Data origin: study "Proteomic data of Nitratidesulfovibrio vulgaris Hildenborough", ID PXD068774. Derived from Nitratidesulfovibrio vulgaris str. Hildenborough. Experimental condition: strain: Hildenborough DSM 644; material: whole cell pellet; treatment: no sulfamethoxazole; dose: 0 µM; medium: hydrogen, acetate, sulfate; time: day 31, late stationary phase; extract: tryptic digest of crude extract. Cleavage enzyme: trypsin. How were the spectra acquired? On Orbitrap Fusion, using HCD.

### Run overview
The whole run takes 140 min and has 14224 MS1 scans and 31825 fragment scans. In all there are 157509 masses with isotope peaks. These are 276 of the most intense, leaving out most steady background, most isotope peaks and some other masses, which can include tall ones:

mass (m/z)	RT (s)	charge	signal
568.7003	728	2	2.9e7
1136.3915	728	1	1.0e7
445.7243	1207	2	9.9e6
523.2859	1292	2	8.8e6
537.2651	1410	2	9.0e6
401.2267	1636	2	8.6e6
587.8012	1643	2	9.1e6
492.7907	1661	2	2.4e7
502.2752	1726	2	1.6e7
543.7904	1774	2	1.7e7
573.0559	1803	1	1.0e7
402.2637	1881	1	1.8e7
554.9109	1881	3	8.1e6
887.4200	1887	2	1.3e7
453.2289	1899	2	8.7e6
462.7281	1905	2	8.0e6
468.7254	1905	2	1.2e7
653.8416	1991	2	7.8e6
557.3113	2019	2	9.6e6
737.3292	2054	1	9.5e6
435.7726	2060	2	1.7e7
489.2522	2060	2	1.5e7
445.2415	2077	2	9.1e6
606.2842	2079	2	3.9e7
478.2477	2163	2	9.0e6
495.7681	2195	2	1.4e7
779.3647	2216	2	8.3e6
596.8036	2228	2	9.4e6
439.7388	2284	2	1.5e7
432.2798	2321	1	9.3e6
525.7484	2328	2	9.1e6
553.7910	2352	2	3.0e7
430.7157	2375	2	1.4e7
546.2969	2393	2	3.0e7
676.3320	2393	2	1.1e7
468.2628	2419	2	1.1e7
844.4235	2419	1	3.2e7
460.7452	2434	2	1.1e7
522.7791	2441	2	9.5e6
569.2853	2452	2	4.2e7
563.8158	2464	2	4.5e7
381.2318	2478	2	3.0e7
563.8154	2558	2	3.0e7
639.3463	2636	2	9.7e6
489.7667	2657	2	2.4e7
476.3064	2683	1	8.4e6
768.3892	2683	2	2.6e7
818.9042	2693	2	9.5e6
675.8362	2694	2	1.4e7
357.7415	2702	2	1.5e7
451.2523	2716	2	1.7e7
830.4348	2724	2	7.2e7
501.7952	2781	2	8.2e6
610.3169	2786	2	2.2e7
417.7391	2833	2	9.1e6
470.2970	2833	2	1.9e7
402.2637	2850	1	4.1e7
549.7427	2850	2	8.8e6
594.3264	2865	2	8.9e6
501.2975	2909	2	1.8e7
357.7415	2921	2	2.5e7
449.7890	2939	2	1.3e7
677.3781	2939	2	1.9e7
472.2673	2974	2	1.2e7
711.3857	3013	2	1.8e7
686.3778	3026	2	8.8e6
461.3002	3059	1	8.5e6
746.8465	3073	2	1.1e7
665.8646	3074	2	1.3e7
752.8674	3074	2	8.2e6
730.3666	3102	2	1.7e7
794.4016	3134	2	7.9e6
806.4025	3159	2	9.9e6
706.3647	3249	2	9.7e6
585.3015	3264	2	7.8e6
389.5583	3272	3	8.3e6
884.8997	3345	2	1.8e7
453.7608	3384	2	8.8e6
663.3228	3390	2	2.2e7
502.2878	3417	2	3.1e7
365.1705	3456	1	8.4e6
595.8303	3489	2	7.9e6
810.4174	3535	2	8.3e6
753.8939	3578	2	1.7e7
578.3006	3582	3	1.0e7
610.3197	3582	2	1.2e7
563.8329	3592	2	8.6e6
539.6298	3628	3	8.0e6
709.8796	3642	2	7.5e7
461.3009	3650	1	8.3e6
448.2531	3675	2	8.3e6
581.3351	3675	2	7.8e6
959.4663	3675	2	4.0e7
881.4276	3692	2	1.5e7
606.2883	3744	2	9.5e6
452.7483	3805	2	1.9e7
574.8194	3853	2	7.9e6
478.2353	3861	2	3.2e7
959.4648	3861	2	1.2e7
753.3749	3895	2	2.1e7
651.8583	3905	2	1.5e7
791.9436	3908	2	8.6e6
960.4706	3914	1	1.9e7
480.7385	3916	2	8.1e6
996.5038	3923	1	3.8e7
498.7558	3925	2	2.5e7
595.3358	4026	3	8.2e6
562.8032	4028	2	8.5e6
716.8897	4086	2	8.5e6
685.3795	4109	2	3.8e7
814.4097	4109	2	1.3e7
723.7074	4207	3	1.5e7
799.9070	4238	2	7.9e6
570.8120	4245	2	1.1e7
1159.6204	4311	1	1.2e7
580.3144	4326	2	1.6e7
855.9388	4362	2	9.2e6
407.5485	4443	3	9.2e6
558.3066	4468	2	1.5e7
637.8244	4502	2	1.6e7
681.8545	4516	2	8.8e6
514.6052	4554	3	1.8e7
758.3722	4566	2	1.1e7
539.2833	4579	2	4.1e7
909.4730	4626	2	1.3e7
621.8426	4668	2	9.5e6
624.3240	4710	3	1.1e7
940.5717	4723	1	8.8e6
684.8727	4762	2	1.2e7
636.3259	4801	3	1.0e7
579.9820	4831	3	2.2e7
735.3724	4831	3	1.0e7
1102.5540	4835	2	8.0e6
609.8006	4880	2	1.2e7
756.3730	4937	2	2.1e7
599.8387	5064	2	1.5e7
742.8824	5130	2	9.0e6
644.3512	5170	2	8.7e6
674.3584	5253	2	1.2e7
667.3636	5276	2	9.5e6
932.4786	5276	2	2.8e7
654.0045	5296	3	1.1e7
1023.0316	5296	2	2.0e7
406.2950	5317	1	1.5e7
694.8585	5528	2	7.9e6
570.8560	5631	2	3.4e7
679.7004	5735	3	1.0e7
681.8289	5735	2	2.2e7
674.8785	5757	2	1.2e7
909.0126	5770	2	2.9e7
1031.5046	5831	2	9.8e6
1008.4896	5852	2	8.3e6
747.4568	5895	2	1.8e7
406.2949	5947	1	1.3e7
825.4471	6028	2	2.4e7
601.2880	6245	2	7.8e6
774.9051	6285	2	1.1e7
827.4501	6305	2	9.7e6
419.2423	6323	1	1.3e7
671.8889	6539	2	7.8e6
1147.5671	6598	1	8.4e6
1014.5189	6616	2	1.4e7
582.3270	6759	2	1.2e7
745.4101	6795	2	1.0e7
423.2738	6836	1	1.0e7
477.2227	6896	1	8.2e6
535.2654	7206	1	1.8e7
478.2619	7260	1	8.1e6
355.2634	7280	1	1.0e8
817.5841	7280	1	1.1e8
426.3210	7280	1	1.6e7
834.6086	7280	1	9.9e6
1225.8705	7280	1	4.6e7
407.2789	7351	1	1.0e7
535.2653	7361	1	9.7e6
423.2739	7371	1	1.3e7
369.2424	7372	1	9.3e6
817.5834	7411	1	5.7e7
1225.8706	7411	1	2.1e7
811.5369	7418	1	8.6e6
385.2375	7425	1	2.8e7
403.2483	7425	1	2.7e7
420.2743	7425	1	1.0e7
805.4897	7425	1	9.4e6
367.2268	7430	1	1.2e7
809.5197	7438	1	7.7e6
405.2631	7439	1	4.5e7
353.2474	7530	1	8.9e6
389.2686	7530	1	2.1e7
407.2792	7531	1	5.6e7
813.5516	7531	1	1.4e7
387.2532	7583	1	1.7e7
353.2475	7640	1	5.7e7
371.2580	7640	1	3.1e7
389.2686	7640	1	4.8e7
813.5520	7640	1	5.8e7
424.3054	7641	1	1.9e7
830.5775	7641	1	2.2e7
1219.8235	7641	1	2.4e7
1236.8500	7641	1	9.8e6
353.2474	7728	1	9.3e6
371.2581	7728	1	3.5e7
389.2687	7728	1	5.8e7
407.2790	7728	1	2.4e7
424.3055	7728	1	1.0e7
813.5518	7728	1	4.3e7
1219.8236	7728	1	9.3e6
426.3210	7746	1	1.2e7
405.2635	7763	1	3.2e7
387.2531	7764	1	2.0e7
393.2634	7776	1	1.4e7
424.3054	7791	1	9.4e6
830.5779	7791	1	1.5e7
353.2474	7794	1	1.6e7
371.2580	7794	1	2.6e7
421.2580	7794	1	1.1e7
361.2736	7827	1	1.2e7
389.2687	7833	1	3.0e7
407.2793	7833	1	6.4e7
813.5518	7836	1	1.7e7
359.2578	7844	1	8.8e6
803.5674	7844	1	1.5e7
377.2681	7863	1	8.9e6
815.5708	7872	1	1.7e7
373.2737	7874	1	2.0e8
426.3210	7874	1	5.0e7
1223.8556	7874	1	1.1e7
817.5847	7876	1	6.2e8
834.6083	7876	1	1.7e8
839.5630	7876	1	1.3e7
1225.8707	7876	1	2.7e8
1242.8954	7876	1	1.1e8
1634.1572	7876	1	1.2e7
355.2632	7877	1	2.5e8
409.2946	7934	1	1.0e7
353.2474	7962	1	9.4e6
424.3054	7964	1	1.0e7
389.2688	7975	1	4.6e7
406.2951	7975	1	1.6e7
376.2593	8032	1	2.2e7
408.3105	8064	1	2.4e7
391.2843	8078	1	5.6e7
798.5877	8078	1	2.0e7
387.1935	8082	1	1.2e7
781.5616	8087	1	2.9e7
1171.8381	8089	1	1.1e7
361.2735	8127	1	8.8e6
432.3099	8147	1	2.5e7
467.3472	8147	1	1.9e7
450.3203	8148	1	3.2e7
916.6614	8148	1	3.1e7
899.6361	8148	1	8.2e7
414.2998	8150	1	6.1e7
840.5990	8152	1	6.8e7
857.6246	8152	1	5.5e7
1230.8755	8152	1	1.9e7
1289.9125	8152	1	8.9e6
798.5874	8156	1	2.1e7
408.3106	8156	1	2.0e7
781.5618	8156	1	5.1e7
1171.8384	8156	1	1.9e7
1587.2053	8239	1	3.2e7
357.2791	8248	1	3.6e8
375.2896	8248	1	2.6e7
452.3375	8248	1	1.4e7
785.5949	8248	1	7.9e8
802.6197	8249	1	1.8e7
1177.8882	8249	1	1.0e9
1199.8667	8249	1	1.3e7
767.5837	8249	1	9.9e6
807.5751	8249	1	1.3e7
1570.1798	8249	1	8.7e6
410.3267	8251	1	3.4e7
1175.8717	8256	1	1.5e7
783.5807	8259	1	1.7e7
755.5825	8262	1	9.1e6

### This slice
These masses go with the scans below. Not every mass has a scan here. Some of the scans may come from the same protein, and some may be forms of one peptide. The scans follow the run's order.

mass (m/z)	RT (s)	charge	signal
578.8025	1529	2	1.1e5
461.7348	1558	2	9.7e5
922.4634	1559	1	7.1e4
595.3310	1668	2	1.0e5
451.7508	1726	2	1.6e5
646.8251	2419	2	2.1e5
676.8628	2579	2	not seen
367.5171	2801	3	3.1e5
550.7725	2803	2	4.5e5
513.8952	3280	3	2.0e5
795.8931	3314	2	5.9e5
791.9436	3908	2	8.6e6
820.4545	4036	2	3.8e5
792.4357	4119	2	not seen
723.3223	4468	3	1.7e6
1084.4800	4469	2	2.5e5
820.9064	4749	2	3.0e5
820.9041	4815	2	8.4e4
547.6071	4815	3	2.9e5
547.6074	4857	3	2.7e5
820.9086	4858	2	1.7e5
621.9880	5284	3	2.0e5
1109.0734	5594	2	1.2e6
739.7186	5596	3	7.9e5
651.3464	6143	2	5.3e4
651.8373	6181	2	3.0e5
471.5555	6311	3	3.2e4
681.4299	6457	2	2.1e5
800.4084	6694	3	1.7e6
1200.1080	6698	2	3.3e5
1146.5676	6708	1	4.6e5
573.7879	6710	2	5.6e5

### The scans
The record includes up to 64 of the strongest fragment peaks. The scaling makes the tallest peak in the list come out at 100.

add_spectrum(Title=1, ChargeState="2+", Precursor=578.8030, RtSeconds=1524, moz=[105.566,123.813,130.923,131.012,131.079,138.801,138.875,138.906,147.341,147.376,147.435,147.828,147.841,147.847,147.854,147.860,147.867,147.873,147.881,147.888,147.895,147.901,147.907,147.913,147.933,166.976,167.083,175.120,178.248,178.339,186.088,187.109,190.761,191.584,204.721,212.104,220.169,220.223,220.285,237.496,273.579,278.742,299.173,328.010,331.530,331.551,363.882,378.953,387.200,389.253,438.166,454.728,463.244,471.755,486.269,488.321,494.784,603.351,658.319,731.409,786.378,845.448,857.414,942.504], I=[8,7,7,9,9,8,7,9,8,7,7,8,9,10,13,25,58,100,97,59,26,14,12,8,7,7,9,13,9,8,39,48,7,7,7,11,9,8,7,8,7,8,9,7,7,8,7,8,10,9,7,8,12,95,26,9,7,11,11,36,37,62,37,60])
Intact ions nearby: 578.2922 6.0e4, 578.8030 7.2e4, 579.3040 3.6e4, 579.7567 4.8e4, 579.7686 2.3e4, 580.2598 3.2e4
Explained peaks:
| m/z | ion |
|---|---|
| 175.120 | y1 +R |
| 389.253 | y3 +IT |
| 488.321 | y4 +V |
| 603.351 | y5 +D |
| 731.409 | y6 +Q |
| 845.448 | y7 +N |
| 942.504 | y8 +P |
| 471.755 | y8++ |
| 463.244 | y8-NH3++ |
| 187.109 | a2 |
Possible identities:
1) DVPNQDVITR | near certain
Protein: SPFH domain/Band 7 family protein (DVU_3355, Q725R9)

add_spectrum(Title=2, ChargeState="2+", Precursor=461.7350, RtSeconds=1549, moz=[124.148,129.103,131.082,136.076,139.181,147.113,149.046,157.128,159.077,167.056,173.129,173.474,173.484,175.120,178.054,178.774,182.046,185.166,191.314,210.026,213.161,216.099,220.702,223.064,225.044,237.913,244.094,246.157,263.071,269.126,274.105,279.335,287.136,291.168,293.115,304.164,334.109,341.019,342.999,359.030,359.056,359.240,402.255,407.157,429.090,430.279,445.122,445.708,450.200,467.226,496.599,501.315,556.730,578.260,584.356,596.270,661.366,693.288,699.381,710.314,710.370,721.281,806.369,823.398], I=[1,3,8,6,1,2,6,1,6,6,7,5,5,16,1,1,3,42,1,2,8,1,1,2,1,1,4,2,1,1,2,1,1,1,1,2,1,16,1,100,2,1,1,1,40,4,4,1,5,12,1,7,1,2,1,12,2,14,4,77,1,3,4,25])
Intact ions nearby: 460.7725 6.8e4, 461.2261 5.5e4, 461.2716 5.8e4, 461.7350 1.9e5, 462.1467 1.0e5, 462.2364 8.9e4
Explained peaks:
| m/z | ion |
|---|---|
| 175.120 | y1 +R |
| 304.164 | y2 +E |
| 467.226 | y3 +Y |
| 596.270 | y4 +E |
| 710.314 | y5 +N |
| 823.398 | y6 +L |
| 213.161 | b2 +VL |
| 287.136 | y2-NH3 |
| 450.200 | y3-NH3 |
| 578.260 | y4-H2O |
| 693.288 | y5-NH3 |
| 806.369 | y6-NH3 |
| 185.166 | a2 |
| 216.099 | internal-NE-CO |
| 244.094 | internal-NE |
| 293.115 | internal-EY |
| 407.157 | internal-NEY |
| 136.076 | imm(Y) |
Possible identities:
1) VLNEYER | near certain
Protein: SPFH domain/Band 7 family protein (DVU_3355, Q725R9)

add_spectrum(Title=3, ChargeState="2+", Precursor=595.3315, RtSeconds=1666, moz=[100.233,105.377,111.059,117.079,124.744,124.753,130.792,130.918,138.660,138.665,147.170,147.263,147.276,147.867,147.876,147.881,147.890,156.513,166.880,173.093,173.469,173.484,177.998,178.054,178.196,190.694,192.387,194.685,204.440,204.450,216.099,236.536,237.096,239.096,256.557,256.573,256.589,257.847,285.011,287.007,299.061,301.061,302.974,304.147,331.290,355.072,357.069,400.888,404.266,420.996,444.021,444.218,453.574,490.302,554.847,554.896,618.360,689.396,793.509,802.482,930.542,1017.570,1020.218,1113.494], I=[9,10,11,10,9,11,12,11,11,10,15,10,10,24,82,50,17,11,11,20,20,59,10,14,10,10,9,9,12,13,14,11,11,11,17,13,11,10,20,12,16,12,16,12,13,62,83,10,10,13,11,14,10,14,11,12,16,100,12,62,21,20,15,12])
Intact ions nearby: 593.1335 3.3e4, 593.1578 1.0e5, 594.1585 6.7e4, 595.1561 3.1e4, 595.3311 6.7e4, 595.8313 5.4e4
Explained peaks:
| m/z | ion |
|---|---|
| 490.302 | y4 |
| 618.360 | y5 +Q |
| 689.396 | y6 +A |
| 802.482 | y7 +L |
| 930.542 | y8 +Q |
| 1017.570 | y9 +S |
| 173.093 | b2 +AT |
Possible identities:
1) ATSQLAQTTLR | near certain
Protein: SPFH domain/Band 7 family protein (DVU_3355, Q725R9)

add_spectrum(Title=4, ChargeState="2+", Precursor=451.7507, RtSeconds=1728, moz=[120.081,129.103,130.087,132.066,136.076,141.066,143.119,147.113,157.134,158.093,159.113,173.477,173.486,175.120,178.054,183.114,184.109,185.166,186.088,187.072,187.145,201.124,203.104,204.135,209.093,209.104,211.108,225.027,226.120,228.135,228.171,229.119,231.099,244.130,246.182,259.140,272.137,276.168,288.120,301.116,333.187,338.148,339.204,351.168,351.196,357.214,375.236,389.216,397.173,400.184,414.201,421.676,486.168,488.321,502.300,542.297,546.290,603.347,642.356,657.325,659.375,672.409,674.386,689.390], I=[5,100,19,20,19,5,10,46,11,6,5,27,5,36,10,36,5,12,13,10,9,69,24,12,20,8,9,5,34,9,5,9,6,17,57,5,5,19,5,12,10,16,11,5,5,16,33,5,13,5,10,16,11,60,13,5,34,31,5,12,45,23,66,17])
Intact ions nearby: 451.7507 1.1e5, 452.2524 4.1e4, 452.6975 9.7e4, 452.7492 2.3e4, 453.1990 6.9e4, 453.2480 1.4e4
Explained peaks:
| m/z | ion |
|---|---|
| 147.113 | y1 +K |
| 246.182 | y2 +V |
| 546.290 | y5 +NAD |
| 659.375 | y6 +I |
| 244.130 | b2 +DK |
| 357.214 | b3 +I |
| 542.297 | b5 +NA |
| 657.325 | b6 +D |
| 129.103 | y1-H2O |
| 130.087 | y1-NH3 |
| 228.171 | y2-H2O |
| 226.120 | b2-H2O |
| 339.204 | b3-H2O |
| 301.116 | internal-NAD |
| 400.184 | internal-NADV |
| 414.201 | internal-INAD |
Possible identities:
1) DKINADVK | near certain
Protein: SPFH domain/Band 7 family protein (DVU_3355, Q725R9)

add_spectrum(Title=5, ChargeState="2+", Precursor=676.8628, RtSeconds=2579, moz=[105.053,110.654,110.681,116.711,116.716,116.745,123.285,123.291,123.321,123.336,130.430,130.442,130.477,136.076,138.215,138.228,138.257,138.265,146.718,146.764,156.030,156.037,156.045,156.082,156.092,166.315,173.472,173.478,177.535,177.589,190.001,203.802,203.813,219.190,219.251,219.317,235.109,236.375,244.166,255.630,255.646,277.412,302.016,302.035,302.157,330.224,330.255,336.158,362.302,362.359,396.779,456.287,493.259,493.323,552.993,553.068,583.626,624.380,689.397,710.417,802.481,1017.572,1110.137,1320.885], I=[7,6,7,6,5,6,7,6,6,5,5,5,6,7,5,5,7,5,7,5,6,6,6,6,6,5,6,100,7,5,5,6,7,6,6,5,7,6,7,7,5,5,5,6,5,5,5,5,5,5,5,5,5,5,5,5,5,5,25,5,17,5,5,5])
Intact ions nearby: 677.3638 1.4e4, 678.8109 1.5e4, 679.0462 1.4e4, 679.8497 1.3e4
Relative to scan 3, the neutral mass is about 163.06 Da heavier. Recurring here: scan 3's y6, y7 and y9. Shifted by that mass: that scan's b2 to 336.158 (b3 here).
Explained peaks:
| m/z | ion |
|---|---|
| 689.397 | y6 |
| 802.481 | y7 +L |
| 1017.572 | y9 +SQ |
| 235.109 | b2 +YA |
| 336.158 | b3 +T |
| 136.076 | imm(Y) |
Possible identities:
1) YATSQLAQTTLR | likely
Protein: SPFH domain/Band 7 family protein (DVU_3355, Q725R9), if the peptide is right

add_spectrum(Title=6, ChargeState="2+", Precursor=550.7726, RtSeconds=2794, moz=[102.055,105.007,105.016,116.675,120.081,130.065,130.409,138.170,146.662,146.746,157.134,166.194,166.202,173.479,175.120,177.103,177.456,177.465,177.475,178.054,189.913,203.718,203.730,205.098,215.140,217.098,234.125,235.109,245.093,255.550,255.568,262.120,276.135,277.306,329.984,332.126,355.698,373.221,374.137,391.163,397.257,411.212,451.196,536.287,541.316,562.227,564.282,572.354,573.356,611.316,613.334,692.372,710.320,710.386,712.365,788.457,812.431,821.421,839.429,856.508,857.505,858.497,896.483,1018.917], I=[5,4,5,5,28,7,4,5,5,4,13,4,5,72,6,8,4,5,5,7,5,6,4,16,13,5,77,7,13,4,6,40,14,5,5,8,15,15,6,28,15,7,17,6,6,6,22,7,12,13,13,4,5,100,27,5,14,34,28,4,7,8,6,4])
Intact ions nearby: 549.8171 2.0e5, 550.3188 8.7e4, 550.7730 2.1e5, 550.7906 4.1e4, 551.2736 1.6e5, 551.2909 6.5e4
Explained peaks:
| m/z | ion |
|---|---|
| 397.257 | y3 +HLK |
| 613.334 | y5 +SE |
| 710.386 | y6 +P |
| 355.698 | y6++ |
| 839.429 | y7 +E |
| 262.120 | b2 +NF |
| 391.163 | b3 +E |
| 692.372 | y6-H2O |
| 821.421 | y7-H2O |
| 411.212 | y7-H2O++ |
| 245.093 | b2-NH3 |
| 374.137 | b3-NH3 |
| 234.125 | a2 |
| 451.196 | internal-PSEH |
| 564.282 | internal-PSEHL |
| 102.055 | imm(E) |
| 120.081 | imm(F) |
Possible identities:
1) NFEPSEHLK | near certain
Protein: Ribosome hibernation promoting factor (yfiA, Q72BK6)

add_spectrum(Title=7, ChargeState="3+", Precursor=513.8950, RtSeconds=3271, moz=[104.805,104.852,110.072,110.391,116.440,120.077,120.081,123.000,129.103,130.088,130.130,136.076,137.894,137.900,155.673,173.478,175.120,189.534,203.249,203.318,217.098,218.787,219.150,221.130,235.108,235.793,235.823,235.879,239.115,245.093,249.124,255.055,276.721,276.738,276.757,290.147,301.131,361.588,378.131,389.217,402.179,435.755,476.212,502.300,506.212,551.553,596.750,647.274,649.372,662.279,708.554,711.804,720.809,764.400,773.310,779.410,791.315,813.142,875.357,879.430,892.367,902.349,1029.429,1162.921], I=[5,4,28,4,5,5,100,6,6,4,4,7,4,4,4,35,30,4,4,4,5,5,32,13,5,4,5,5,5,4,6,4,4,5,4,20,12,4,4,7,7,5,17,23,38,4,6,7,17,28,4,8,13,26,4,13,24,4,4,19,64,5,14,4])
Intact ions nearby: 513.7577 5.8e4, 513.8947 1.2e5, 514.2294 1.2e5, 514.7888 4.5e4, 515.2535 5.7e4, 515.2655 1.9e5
Explained peaks:
| m/z | ion |
|---|---|
| 175.120 | y1 +R |
| 290.147 | y2 +D |
| 476.212 | y4 +GE |
| 662.279 | y6 +GE |
| 791.315 | y7 +E |
| 892.367 | y8 +T |
| 1029.429 | y9 +H |
| 596.750 | y10++ +Y |
| 647.274 | y11++ +T |
| 720.809 | y12++ +F |
| 773.310 | y7-H2O |
| 506.212 | y9-H2O++ |
| 711.804 | y12-H2O++ |
| 219.150 | a2 |
| 221.130 | internal-FT-CO |
| 239.115 | internal-HT |
| 249.124 | internal-FT |
| 301.131 | internal-YH |
| 402.179 | internal-TYH |
| 110.072 | imm(H) |
| 120.081 | imm(F) |
| 136.076 | imm(Y) |
Possible identities:
1) VFTYHTEGEGEDR | near certain
Protein: Ribosome hibernation promoting factor (yfiA, Q72BK6)

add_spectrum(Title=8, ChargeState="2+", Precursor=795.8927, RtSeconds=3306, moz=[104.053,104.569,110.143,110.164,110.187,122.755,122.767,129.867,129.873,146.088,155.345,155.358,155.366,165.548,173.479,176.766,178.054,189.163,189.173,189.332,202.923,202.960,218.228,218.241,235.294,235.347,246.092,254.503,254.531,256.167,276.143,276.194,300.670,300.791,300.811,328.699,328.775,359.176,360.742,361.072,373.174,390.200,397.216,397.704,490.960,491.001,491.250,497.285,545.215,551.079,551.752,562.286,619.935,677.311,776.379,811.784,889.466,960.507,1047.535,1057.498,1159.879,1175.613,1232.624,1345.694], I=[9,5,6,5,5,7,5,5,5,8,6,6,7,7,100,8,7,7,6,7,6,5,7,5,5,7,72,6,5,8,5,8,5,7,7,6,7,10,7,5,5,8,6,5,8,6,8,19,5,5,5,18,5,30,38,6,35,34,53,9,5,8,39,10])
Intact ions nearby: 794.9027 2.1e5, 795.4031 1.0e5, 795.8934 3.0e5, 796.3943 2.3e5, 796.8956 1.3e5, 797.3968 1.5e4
Explained peaks:
| m/z | ion |
|---|---|
| 390.200 | y3 +NEK |
| 491.250 | y4 +T |
| 562.286 | y5 +A |
| 677.311 | y6 +D |
| 776.379 | y7 +V |
| 889.466 | y8 +I |
| 960.507 | y9 +A |
| 1047.535 | y10 +S |
| 1175.613 | y11 +Q |
| 1232.624 | y12 +G |
| 1345.694 | y13 +L |
| 246.092 | b2 +MN |
| 359.176 | b3 +L |
| 373.174 | y3-NH3 |
| 104.053 | imm(M) |
Possible identities:
1) MNLGQSAIVDATNEK | near certain
Protein: Large ribosomal subunit protein bL35 (rpmI, Q728R7)

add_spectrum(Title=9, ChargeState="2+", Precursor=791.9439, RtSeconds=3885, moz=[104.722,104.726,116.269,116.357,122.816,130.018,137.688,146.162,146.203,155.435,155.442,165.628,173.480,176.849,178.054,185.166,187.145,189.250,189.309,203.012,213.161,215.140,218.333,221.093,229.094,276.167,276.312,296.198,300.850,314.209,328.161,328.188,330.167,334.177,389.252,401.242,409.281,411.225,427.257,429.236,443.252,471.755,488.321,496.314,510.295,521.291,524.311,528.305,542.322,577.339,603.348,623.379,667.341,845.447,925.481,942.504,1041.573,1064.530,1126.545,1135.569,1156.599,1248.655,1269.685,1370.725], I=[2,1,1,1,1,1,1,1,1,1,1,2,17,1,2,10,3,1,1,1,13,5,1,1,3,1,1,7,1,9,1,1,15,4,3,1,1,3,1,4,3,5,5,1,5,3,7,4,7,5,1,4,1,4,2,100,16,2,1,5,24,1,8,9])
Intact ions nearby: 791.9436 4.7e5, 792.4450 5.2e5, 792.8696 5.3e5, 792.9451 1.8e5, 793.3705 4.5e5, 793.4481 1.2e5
Compared with scan 1, the neutral mass is about 426.28 Da heavier. Shared peaks include scan 1's y3, y4, y5, y7, y8 and y8++.
Explained peaks:
| m/z | ion |
|---|---|
| 276.167 | y2 +TR |
| 389.252 | y3 +I |
| 488.321 | y4 +V |
| 603.348 | y5 +D |
| 845.447 | y7 +NQ |
| 942.504 | y8 +P |
| 471.755 | y8++ |
| 1041.573 | y9 +V |
| 521.291 | y9++ |
| 1156.599 | y10 +D |
| 1269.685 | y11 +L |
| 1370.725 | y12 +T |
| 213.161 | b2 +VL |
| 314.209 | b3 +T |
| 542.322 | b5 +LD |
| 925.481 | y8-NH3 |
| 296.198 | b3-H2O |
| 409.281 | b4-H2O |
| 524.311 | b5-H2O |
| 623.379 | b6-H2O |
| 185.166 | a2 |
| 187.145 | internal-LT-CO |
| 215.140 | internal-LT |
| 328.188 | internal-LDV |
| 330.167 | internal-TLD |
| 429.236 | internal-TLDV |
| 443.252 | internal-LTLD |
| 667.341 | internal-PNQDVI |
Possible identities:
1) VLTLDVPNQDVITR | near certain
Protein: SPFH domain/Band 7 family protein (DVU_3355, Q725R9)

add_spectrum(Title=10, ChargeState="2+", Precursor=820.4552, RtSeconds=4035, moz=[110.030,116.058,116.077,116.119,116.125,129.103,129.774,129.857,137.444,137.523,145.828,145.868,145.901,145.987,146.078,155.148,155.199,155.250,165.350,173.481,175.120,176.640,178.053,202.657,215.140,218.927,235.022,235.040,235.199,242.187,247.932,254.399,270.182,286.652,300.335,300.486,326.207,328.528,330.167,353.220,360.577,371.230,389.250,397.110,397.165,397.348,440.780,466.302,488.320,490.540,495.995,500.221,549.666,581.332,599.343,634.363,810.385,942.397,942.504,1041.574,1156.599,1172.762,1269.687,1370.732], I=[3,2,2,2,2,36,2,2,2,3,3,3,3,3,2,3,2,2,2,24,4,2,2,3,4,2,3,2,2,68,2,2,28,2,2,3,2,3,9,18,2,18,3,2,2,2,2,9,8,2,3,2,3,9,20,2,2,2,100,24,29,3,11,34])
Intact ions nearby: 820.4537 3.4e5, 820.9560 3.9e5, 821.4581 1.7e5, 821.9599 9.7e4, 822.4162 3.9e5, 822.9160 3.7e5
Compared with scan 9, the neutral mass is about 57.02 Da heavier. Recurring here: scan 9's y3, y4, y8, y9, y10, y11 and y12. Moved by the same mass: scan 9's b2 to 270.182, b3 to 371.230, b5 to 599.343.
Explained peaks:
| m/z | ion |
|---|---|
| 175.120 | y1 +R |
| 389.250 | y3 +IT |
| 488.320 | y4 +V |
| 942.504 | y8 |
| 1041.574 | y9 +V |
| 1156.599 | y10 +D |
| 1269.687 | y11 +L |
| 1370.732 | y12 +T |
| 270.182 | b2 +(cam)-VL |
| 371.230 | b3 +T |
| 599.343 | b5 +LD |
| 353.220 | b3-H2O |
| 466.302 | b4-H2O |
| 581.332 | b5-H2O |
| 129.103 | a1 |
| 242.187 | a2 |
| 215.140 | internal-LT |
| 330.167 | internal-TLD |
Possible identities:
1) (cam)-VLTLDVPNQDVITR | likely
Protein: SPFH domain/Band 7 family protein (DVU_3355, Q725R9), if the peptide is right

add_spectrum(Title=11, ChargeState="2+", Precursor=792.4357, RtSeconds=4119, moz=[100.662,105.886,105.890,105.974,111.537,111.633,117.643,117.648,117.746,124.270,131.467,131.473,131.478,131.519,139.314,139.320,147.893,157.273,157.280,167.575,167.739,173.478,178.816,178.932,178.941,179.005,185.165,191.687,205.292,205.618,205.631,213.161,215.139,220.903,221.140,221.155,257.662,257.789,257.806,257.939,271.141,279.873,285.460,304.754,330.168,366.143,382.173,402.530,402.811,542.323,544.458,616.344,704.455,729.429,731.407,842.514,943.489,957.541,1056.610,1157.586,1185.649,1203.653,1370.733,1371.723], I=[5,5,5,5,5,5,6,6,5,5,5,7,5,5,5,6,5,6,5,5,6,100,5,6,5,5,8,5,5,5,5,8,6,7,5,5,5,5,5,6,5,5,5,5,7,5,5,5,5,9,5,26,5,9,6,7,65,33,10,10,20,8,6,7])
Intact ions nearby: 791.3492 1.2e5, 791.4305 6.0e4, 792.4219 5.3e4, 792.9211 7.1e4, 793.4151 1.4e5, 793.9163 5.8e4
Relative to scan 9, the neutral mass is about 0.98 Da heavier. The peaks in common include scan 9's b2 and b5. Moved by the same mass: scan 9's y8 to 943.489, y10 to 1157.586, y12 to 1371.723.
Explained peaks:
| m/z | ion |
|---|---|
| 731.407 | y6 |
| 943.489 | y8 +PN(deam) |
| 1157.586 | y10 +DV |
| 1371.723 | y12 +TL |
| 213.161 | b2 +VL |
| 542.323 | b5 +TLD |
| 185.165 | a2 |
Possible identities:
1) VLTLDVPN(deam)QDVITR | toss-up
Protein: SPFH domain/Band 7 family protein (DVU_3355, Q725R9), if the peptide is right

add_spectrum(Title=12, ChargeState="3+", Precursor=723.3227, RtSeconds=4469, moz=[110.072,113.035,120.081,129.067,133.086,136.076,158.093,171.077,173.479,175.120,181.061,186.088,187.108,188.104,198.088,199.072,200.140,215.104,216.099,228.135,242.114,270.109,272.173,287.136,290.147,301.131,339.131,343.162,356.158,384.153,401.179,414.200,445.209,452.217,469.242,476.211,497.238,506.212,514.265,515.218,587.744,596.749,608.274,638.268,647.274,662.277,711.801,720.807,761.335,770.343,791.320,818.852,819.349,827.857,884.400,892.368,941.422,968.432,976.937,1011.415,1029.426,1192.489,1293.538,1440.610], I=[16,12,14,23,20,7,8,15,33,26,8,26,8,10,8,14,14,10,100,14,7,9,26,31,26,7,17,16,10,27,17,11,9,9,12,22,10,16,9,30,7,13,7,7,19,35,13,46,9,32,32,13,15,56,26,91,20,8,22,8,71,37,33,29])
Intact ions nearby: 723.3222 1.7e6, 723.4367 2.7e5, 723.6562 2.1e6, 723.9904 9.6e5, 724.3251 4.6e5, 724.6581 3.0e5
Against scan 7, this peptide measures about 628.28 Da heavier. Shared peaks include scan 7's y4, y6, y7, y8, y9, y10++, y11++ and y12++.
Explained peaks:
| m/z | ion |
|---|---|
| 175.120 | y1 +R |
| 290.147 | y2 +D |
| 476.211 | y4 +GE |
| 662.277 | y6 +GE |
| 791.320 | y7 +E |
| 892.368 | y8 +T |
| 1029.426 | y9 +H |
| 515.218 | y9++ |
| 1192.489 | y10 +Y |
| 596.749 | y10++ |
| 1293.538 | y11 +T |
| 647.274 | y11++ |
| 1440.610 | y12 +F |
| 720.807 | y12++ |
| 770.343 | y13++ +V |
| 827.857 | y14++ +D |
| 884.400 | y15++ +I |
| 941.422 | y16++ +N |
| 976.937 | y17++ +A |
| 216.099 | b2 +TN |
| 287.136 | b3 +A |
| 401.179 | b4 +N |
| 514.265 | b5 +I |
| 158.093 | y1-NH3 |
| 1011.415 | y9-H2O |
| 506.212 | y9-H2O++ |
| 587.744 | y10-H2O++ |
| 638.268 | y11-H2O++ |
| 711.801 | y12-H2O++ |
| 761.335 | y13-H2O++ |
| 818.852 | y14-H2O++ |
| 819.349 | y14-NH3++ |
| 968.432 | y17-NH3++ |
| 198.088 | b2-H2O |
| 199.072 | b2-NH3 |
| 270.109 | b3-NH3 |
| 384.153 | b4-NH3 |
| 497.238 | b5-NH3 |
| 188.104 | a2 |
| 186.088 | internal-NA |
| 187.108 | internal-DV-CO |
| 200.140 | internal-NI-CO |
| 215.104 | internal-DV |
| 228.135 | internal-NI |
| 301.131 | internal-YH |
| 343.162 | internal-NID |
| 414.200 | internal-ANID |
| 110.072 | imm(H) |
| 120.081 | imm(F) |
| 136.076 | imm(Y) |
Possible identities:
1) TNANIDVFTYHTEGEGEDR | near certain
Protein: Ribosome hibernation promoting factor (yfiA, Q72BK6)

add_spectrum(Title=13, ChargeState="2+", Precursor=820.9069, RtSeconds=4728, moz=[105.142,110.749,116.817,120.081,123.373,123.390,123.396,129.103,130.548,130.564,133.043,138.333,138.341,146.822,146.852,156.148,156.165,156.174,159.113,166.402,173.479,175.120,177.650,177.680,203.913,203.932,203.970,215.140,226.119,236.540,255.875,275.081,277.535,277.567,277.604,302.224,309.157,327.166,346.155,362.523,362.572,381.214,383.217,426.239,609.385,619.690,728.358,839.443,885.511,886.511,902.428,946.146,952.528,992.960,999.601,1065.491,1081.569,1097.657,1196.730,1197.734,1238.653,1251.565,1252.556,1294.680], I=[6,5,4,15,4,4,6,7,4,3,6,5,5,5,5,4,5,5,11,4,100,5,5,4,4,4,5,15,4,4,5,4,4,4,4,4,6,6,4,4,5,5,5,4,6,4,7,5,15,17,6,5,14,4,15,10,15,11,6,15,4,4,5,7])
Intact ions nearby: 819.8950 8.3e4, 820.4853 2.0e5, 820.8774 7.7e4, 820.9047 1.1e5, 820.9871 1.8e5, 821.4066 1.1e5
Explained peaks:
| m/z | ion |
|---|---|
| 175.120 | y1 +R |
| 383.217 | y3 +AH |
| 609.385 | y5 +LL |
| 839.443 | y7 +DD |
| 952.528 | y8 +L |
| 1081.569 | y9 +E |
| 1294.680 | y12 +GGV |
| 159.113 | a2 |
| 133.043 | imm(C(cam)) |
Possible identities:
1) SVC(cam)GGVELDDLLAHR | very likely
Protein: SPFH domain/Band 7 family protein (DVU_3355, Q725R9)

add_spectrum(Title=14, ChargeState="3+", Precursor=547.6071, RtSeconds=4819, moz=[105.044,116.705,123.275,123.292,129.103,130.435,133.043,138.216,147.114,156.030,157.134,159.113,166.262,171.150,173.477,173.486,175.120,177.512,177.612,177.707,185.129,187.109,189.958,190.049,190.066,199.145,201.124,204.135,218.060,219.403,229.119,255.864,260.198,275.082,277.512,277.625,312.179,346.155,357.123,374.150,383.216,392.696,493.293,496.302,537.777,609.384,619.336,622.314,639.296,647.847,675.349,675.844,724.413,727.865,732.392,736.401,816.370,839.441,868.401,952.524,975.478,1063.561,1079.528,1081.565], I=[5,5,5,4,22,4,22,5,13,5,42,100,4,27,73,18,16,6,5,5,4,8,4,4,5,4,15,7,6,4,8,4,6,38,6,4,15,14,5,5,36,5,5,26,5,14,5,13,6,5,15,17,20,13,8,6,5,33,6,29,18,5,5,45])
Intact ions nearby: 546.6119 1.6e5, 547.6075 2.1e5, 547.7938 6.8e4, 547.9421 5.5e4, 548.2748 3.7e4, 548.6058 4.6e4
Same neutral mass as scan 13, at another charge, but 2 min later. Shared peaks include that scan's y1, y3, y5, y7, y8 and y9.
Explained peaks:
| m/z | ion |
|---|---|
| 175.120 | y1 +R |
| 312.179 | y2 +H |
| 383.216 | y3 +A |
| 496.302 | y4 +L |
| 609.384 | y5 +L |
| 724.413 | y6 +D |
| 839.441 | y7 +D |
| 952.524 | y8 +L |
| 1081.565 | y9 +E |
| 619.336 | y11++ +GV |
| 647.847 | y12++ +G |
| 727.865 | y13++ +C(cam) |
| 187.109 | b2 +SV |
| 1063.561 | y9-H2O |
| 159.113 | a2 |
| 157.134 | internal-LA-CO |
| 185.129 | internal-LA |
| 190.066 | internal-C(cam)G-CO |
| 201.124 | internal-VE-CO |
| 218.060 | internal-C(cam)G |
| 229.119 | internal-VE |
| 275.082 | internal-C(cam)GG |
| 374.150 | internal-VC(cam)GG |
| 133.043 | imm(C(cam)) |
Possible identities:
1) SVC(cam)GGVELDDLLAHR | near certain
Protein: SPFH domain/Band 7 family protein (DVU_3355, Q725R9)

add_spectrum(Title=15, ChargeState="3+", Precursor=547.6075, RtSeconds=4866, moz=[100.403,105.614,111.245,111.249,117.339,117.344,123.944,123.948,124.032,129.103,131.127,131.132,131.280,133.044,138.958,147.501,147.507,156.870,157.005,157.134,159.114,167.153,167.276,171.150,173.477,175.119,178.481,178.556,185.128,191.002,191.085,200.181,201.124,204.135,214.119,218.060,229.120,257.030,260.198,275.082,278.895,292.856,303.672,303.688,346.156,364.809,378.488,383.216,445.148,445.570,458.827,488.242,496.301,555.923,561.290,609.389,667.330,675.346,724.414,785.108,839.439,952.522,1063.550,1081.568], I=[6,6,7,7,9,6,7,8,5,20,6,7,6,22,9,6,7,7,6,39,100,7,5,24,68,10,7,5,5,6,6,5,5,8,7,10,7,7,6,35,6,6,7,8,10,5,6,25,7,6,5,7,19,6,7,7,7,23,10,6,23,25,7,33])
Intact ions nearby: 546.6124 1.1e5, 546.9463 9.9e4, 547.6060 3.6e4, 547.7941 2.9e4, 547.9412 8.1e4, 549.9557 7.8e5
The same precursor as scan 14. Shared peaks include scan 14's y1, y3, y4, y5, y6, y7, y8 and y9.
Explained peaks:
| m/z | ion |
|---|---|
| 175.119 | y1 +R |
| 383.216 | y3 +AH |
| 496.301 | y4 +L |
| 609.389 | y5 +L |
| 724.414 | y6 +D |
| 839.439 | y7 +D |
| 952.522 | y8 +L |
| 1081.568 | y9 +E |
| 1063.550 | y9-H2O |
| 159.114 | a2 |
| 214.119 | internal-GGV |
| 275.082 | internal-C(cam)GG |
| 133.044 | imm(C(cam)) |
Possible identities:
1) SVC(cam)GGVELDDLLAHR | near certain
Protein: SPFH domain/Band 7 family protein (DVU_3355, Q725R9)

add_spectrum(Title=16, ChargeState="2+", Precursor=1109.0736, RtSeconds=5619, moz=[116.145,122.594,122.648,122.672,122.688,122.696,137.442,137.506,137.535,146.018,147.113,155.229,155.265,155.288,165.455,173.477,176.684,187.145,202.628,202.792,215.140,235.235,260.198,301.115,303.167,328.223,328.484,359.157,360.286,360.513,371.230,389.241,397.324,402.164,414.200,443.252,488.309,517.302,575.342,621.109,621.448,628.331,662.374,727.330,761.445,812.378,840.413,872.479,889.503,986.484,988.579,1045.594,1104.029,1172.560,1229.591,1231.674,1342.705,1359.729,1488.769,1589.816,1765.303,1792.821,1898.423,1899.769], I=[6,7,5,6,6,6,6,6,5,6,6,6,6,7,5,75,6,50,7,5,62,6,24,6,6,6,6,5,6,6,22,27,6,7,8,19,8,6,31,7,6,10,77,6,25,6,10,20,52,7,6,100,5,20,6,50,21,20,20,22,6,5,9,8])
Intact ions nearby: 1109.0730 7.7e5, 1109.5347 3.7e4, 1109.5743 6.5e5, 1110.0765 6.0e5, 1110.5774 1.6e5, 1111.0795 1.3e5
Explained peaks:
| m/z | ion |
|---|---|
| 147.113 | y1 +K |
| 260.198 | y2 +L |
| 389.241 | y3 +E |
| 488.309 | y4 +V |
| 575.342 | y5 +S |
| 662.374 | y6 +S |
| 761.445 | y7 +V |
| 889.503 | y8 +Q |
| 988.579 | y9 +V |
| 1045.594 | y10 +G |
| 1231.674 | y11 +W |
| 1359.729 | y12 +Q |
| 1488.769 | y13 +E |
| 1589.816 | y14 +T |
| 215.140 | b2 +TL |
| 328.223 | b3 +L |
| 443.252 | b4 +D |
| 628.331 | b6 +GQ |
| 986.484 | b9 +TEQ |
| 1172.560 | b10 +W |
| 1229.591 | b11 +G |
| 371.230 | y3-H2O |
| 872.479 | y8-NH3 |
| 1342.705 | y12-NH3 |
| 840.413 | b8-H2O |
| 187.145 | a2 |
| 301.115 | internal-DGQ |
| 359.157 | internal-QTE |
| 402.164 | internal-DGQT |
| 414.200 | internal-LDGQ |
Possible identities:
1) TLLDGQTEQWGVQVSSVELK | near certain
Protein: SPFH domain/Band 7 family protein (DVU_3355, Q725R9)

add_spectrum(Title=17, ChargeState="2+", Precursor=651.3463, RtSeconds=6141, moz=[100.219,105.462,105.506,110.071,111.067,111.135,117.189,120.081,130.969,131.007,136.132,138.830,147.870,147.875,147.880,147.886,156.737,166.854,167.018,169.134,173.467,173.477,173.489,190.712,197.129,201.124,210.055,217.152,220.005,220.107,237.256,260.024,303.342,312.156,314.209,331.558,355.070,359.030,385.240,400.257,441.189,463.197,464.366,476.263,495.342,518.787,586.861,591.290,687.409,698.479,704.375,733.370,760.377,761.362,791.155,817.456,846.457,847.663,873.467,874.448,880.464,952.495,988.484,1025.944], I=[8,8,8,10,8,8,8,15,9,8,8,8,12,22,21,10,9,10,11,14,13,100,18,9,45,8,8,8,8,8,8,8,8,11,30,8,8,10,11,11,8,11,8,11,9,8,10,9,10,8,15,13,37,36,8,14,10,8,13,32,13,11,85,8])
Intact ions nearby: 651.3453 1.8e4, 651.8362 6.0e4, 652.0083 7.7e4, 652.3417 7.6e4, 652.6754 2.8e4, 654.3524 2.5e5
Explained peaks:
| m/z | ion |
|---|---|
| 217.152 | y2 +VV |
| 314.209 | y3 +P |
| 760.377 | b7 |
| 873.467 | b8 +I |
| 988.484 | b9 +D |
| 120.081 | imm(F) |
Possible identities:
1) RNGDFGLIDPVV | very likely
Protein: Ribosome hibernation promoting factor (yfiA, Q72BK6)

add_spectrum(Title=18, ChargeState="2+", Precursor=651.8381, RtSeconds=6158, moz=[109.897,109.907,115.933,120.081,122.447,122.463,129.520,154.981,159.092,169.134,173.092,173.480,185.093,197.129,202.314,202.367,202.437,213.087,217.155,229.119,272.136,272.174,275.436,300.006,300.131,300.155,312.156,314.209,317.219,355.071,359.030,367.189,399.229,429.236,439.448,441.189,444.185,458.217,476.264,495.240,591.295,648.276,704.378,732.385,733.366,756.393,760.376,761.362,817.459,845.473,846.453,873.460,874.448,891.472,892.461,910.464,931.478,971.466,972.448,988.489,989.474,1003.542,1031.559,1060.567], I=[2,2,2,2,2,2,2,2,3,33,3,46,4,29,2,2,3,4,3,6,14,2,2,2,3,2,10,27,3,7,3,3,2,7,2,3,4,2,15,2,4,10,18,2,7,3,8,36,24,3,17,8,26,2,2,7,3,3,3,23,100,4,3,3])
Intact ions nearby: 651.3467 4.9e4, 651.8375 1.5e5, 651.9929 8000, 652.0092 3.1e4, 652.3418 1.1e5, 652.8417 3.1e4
Relative to scan 17, this peptide measures about 0.98 Da heavier. Recurring here: scan 17's y2 and y3. Moved by the same mass: scan 17's b7 to 761.362, b8 to 874.448, b9 to 989.474.
Explained peaks:
| m/z | ion |
|---|---|
| 217.155 | y2 +VV |
| 314.209 | y3 +P |
| 429.236 | y4 +D |
| 272.136 | b2 +RN(deam) |
| 444.185 | b4 +GD |
| 648.276 | b6 +FG |
| 761.362 | b7 +L |
| 874.448 | b8 +I |
| 989.474 | b9 +D |
| 495.240 | b9++ |
| 971.466 | b9-H2O |
| 972.448 | b9-NH3 |
| 733.366 | a7 |
| 846.453 | a8 |
| 169.134 | internal-PV-CO |
| 185.093 | internal-DP-CO |
| 197.129 | internal-PV |
| 213.087 | internal-DP |
| 229.119 | internal-ID |
| 312.156 | internal-DPV |
| 120.081 | imm(F) |
Possible identities:
1) RN(deam)GDFGLIDPVV | near certain
Protein: Ribosome hibernation promoting factor (yfiA, Q72BK6)

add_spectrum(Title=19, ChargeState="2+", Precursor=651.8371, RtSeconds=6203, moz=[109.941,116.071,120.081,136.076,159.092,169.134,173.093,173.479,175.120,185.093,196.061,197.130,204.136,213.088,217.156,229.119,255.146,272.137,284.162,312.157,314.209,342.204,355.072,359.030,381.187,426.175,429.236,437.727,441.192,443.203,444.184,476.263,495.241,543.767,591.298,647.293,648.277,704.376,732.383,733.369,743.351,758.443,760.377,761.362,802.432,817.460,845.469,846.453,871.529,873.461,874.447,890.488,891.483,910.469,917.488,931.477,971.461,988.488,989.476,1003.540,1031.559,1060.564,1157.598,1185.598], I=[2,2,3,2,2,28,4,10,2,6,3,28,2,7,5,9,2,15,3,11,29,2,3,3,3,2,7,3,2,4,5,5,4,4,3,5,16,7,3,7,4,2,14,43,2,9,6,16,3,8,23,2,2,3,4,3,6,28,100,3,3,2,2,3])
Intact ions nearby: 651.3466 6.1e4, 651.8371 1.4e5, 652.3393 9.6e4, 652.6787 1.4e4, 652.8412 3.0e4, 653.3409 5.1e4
The same precursor as scan 18. Shared peaks include scan 18's b6, b7, b8, b9, b9++, y2, y3 and y4.
Explained peaks:
| m/z | ion |
|---|---|
| 217.156 | y2 +VV |
| 314.209 | y3 +P |
| 429.236 | y4 +D |
| 272.137 | b2 +RN(deam) |
| 444.184 | b4 +GD |
| 648.277 | b6 +FG |
| 761.362 | b7 +L |
| 381.187 | b7++ |
| 874.447 | b8 +I |
| 437.727 | b8++ |
| 989.476 | b9 +D |
| 495.241 | b9++ |
| 543.767 | b10++ +P |
| 1185.598 | b11 +V |
| 426.175 | b4-H2O |
| 743.351 | b7-H2O |
| 971.461 | b9-H2O |
| 733.369 | a7 |
| 846.453 | a8 |
| 1157.598 | a11 |
| 169.134 | internal-PV-CO |
| 185.093 | internal-DP-CO |
| 197.130 | internal-PV |
| 213.088 | internal-DP |
| 229.119 | internal-ID |
| 312.157 | internal-DPV |
| 342.204 | internal-LID |
| 120.081 | imm(F) |
Possible identities:
1) RN(deam)GDFGLIDPVV | near certain
Protein: Ribosome hibernation promoting factor (yfiA, Q72BK6)

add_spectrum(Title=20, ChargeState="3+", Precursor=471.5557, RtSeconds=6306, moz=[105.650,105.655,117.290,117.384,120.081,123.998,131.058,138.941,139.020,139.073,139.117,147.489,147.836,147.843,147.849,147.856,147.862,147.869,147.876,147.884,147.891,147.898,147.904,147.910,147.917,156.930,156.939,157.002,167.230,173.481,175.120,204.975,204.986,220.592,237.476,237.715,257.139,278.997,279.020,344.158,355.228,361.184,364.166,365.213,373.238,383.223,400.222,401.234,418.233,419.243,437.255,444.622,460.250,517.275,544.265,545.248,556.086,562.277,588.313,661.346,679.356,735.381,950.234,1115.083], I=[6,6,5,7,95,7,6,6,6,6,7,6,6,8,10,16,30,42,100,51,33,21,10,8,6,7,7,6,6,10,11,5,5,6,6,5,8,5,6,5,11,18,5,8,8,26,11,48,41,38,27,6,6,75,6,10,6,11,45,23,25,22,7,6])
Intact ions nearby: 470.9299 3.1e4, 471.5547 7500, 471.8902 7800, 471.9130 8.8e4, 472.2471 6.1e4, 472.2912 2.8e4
Explained peaks: none
Possible identities: no reliable match

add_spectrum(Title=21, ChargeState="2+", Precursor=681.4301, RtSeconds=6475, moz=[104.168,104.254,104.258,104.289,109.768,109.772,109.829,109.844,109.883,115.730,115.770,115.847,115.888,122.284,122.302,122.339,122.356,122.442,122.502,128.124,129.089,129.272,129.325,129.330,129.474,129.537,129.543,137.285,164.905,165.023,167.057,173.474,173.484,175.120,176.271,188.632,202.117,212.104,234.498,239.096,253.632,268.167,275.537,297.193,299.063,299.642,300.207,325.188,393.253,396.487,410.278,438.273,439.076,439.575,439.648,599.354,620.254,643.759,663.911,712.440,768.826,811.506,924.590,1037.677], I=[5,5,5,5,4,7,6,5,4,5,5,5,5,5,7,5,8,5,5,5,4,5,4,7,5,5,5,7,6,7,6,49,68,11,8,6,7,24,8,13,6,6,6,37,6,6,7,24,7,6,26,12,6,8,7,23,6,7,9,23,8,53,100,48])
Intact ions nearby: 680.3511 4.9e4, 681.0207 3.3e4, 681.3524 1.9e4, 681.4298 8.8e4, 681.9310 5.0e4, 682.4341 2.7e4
Explained peaks:
| m/z | ion |
|---|---|
| 175.120 | y1 +R |
| 599.354 | y5 |
| 712.440 | y6 +I |
| 811.506 | y7 +V |
| 924.590 | y8 +I |
| 1037.677 | y9 +I |
| 212.104 | b3 +GPG |
| 325.188 | b4 +L |
| 438.273 | b5 +I |
| 297.193 | a4 |
| 410.278 | a5 |
| 268.167 | internal-PGL |
Possible identities:
1) GPGLIIVIPVIDR | near certain
Protein: SPFH domain/Band 7 family protein (DVU_3355, Q725R9)

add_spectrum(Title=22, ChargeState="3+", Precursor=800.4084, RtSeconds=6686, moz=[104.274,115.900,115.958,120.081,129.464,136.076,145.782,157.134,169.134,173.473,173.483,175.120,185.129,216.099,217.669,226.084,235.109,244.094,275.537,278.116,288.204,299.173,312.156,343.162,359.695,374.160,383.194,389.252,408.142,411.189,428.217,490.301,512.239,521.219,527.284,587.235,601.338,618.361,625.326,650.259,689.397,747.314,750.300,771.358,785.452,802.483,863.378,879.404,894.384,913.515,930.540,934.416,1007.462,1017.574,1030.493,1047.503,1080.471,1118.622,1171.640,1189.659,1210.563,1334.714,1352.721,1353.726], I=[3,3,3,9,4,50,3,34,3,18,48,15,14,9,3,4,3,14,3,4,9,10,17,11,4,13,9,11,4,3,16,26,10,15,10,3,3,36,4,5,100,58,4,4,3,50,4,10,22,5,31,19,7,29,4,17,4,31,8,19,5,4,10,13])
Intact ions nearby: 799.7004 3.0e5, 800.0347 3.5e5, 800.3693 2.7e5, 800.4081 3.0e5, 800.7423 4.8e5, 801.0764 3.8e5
Relative to scan 3, this peptide measures about 1209.55 Da heavier. Shared peaks include that scan's y4, y5, y6, y7, y8 and y9.
Explained peaks:
| m/z | ion |
|---|---|
| 175.120 | y1 +R |
| 288.204 | y2 +L |
| 389.252 | y3 +T |
| 490.301 | y4 +T |
| 618.361 | y5 +Q |
| 689.397 | y6 +A |
| 802.483 | y7 +L |
| 930.540 | y8 +Q |
| 1017.574 | y9 +S |
| 1118.622 | y10 +T |
| 1189.659 | y11 +A |
| 1352.721 | y12 +Y |
| 185.129 | b2 +AI |
| 299.173 | b3 +N |
| 428.217 | b4 +E |
| 527.284 | b5 +V |
| 771.358 | b7 +ED |
| 934.416 | b8 +Y |
| 1047.503 | b9 +L |
| 1210.563 | b10 +Y |
| 601.338 | y5-NH3 |
| 785.452 | y7-NH3 |
| 913.515 | y8-NH3 |
| 1171.640 | y11-H2O |
| 1334.714 | y12-H2O |
| 411.189 | b4-NH3 |
| 157.134 | a2 |
| 216.099 | internal-SQ |
| 226.084 | internal-NE-H2O |
| 235.109 | internal-YA |
| 244.094 | internal-NE |
| 343.162 | internal-NEV |
| 408.142 | internal-EDY |
| 136.076 | imm(Y) |
| 1353.726 | y12 isotope |
Possible identities:
1) AINEVEDYLYATSQLAQTTLR | near certain
Protein: SPFH domain/Band 7 family protein (DVU_3355, Q725R9)
Looks chimeric with: MDKNYNLPVDAELFPEGC(cam)ER, charge 3, m/z 799.70; its peaks: y4 521.219, y5 650.259, y6 747.314, b7 879.404, y7 894.384, y8 1007.462

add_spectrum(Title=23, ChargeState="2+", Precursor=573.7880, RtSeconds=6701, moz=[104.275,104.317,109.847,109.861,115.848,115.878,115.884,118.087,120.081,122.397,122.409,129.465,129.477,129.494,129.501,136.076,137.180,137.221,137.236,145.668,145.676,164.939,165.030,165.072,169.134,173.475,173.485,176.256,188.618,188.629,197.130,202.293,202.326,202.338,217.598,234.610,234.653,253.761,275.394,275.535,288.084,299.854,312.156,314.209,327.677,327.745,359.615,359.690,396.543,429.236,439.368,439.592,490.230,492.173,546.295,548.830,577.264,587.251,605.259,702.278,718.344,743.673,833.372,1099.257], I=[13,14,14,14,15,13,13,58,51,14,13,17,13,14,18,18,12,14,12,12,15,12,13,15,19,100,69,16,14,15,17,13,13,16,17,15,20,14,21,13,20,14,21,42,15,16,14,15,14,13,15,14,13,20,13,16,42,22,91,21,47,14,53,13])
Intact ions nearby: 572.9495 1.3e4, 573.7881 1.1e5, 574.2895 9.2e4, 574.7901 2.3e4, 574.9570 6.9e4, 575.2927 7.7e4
Against scan 19, the neutral mass is about 156.10 Da lighter. The peaks in common include scan 19's y3 and y4. Shifted by that mass: scan 19's b4 to 288.084 (b3 here), b6 to 492.173 (b5 here), b7 to 605.259 (b6 here), b8 to 718.344 (b7 here), b9 to 833.372 (b8 here).
Explained peaks:
| m/z | ion |
|---|---|
| 118.087 | y1 +V |
| 314.209 | y3 +PV |
| 429.236 | y4 +D |
| 288.084 | b3 +N(deam)GD |
| 492.173 | b5 +FG |
| 605.259 | b6 +L |
| 718.344 | b7 +I |
| 833.372 | b8 +D |
| 587.251 | b6-H2O |
| 577.264 | a6 |
| 312.156 | internal-DPV |
| 120.081 | imm(F) |
Possible identities:
1) N(deam)GDFGLIDPVV | near certain
Protein: Ribosome hibernation promoting factor (yfiA, Q72BK6)

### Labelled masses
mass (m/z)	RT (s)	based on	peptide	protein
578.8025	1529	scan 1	DVPNQDVITR	SPFH domain/Band 7 family protein (Q725R9)
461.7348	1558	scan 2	VLNEYER	SPFH domain/Band 7 family protein (Q725R9)
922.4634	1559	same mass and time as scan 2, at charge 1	VLNEYER	SPFH domain/Band 7 family protein (Q725R9)
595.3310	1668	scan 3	ATSQLAQTTLR	SPFH domain/Band 7 family protein (Q725R9)
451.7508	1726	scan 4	DKINADVK	SPFH domain/Band 7 family protein (Q725R9)
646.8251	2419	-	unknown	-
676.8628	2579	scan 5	YATSQLAQTTLR (uncertain)	SPFH domain/Band 7 family protein (Q725R9), if the peptide is right
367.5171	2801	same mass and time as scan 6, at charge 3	NFEPSEHLK	yfiA
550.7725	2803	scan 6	NFEPSEHLK	yfiA
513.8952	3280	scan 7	VFTYHTEGEGEDR	yfiA
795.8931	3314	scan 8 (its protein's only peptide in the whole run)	MNLGQSAIVDATNEK	rpmI (rests on one peptide)
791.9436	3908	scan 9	VLTLDVPNQDVITR	SPFH domain/Band 7 family protein (Q725R9)
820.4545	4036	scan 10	(cam)-VLTLDVPNQDVITR (uncertain)	SPFH domain/Band 7 family protein (Q725R9), if the peptide is right
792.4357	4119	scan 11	VLTLDVPN(deam)QDVITR (uncertain)	SPFH domain/Band 7 family protein (Q725R9), if the peptide is right
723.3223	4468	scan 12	TNANIDVFTYHTEGEGEDR	yfiA
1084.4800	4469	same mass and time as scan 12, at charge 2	TNANIDVFTYHTEGEGEDR	yfiA
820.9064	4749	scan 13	SVC(cam)GGVELDDLLAHR	SPFH domain/Band 7 family protein (Q725R9)
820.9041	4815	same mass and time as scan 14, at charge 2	SVC(cam)GGVELDDLLAHR	SPFH domain/Band 7 family protein (Q725R9)
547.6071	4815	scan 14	SVC(cam)GGVELDDLLAHR	SPFH domain/Band 7 family protein (Q725R9)
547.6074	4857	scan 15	SVC(cam)GGVELDDLLAHR	SPFH domain/Band 7 family protein (Q725R9)
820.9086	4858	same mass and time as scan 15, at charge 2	SVC(cam)GGVELDDLLAHR	SPFH domain/Band 7 family protein (Q725R9)
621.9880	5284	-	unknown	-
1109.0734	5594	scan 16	TLLDGQTEQWGVQVSSVELK	SPFH domain/Band 7 family protein (Q725R9)
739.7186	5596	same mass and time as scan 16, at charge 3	TLLDGQTEQWGVQVSSVELK	SPFH domain/Band 7 family protein (Q725R9)
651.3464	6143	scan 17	RNGDFGLIDPVV	yfiA
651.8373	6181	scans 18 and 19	RN(deam)GDFGLIDPVV	yfiA
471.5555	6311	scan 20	unknown	-
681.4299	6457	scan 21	GPGLIIVIPVIDR	SPFH domain/Band 7 family protein (Q725R9)
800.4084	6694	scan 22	AINEVEDYLYATSQLAQTTLR	SPFH domain/Band 7 family protein (Q725R9)
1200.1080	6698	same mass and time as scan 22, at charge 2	AINEVEDYLYATSQLAQTTLR	SPFH domain/Band 7 family protein (Q725R9)
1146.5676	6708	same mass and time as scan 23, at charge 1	N(deam)GDFGLIDPVV	yfiA
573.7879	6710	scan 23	N(deam)GDFGLIDPVV	yfiA

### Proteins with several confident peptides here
- Scans 1, 2, 3, 4, 9, 13, 14, 15, 16, 21 and 22: 9 peptides of SPFH domain/Band 7 family protein (DVU_3355, Q725R9). These scans cover residues 21-27, 41-53, 61-74 and 95-158 of its 251 residues. Scans 5, 10 and 11 may belong here too.
- Scans 6, 7, 12, 17, 18, 19 and 23: 5 peptides of Ribosome hibernation promoting factor (yfiA, Q72BK6). These scans cover residues 9-17, 103-121 and 168-179 of its 179 residues.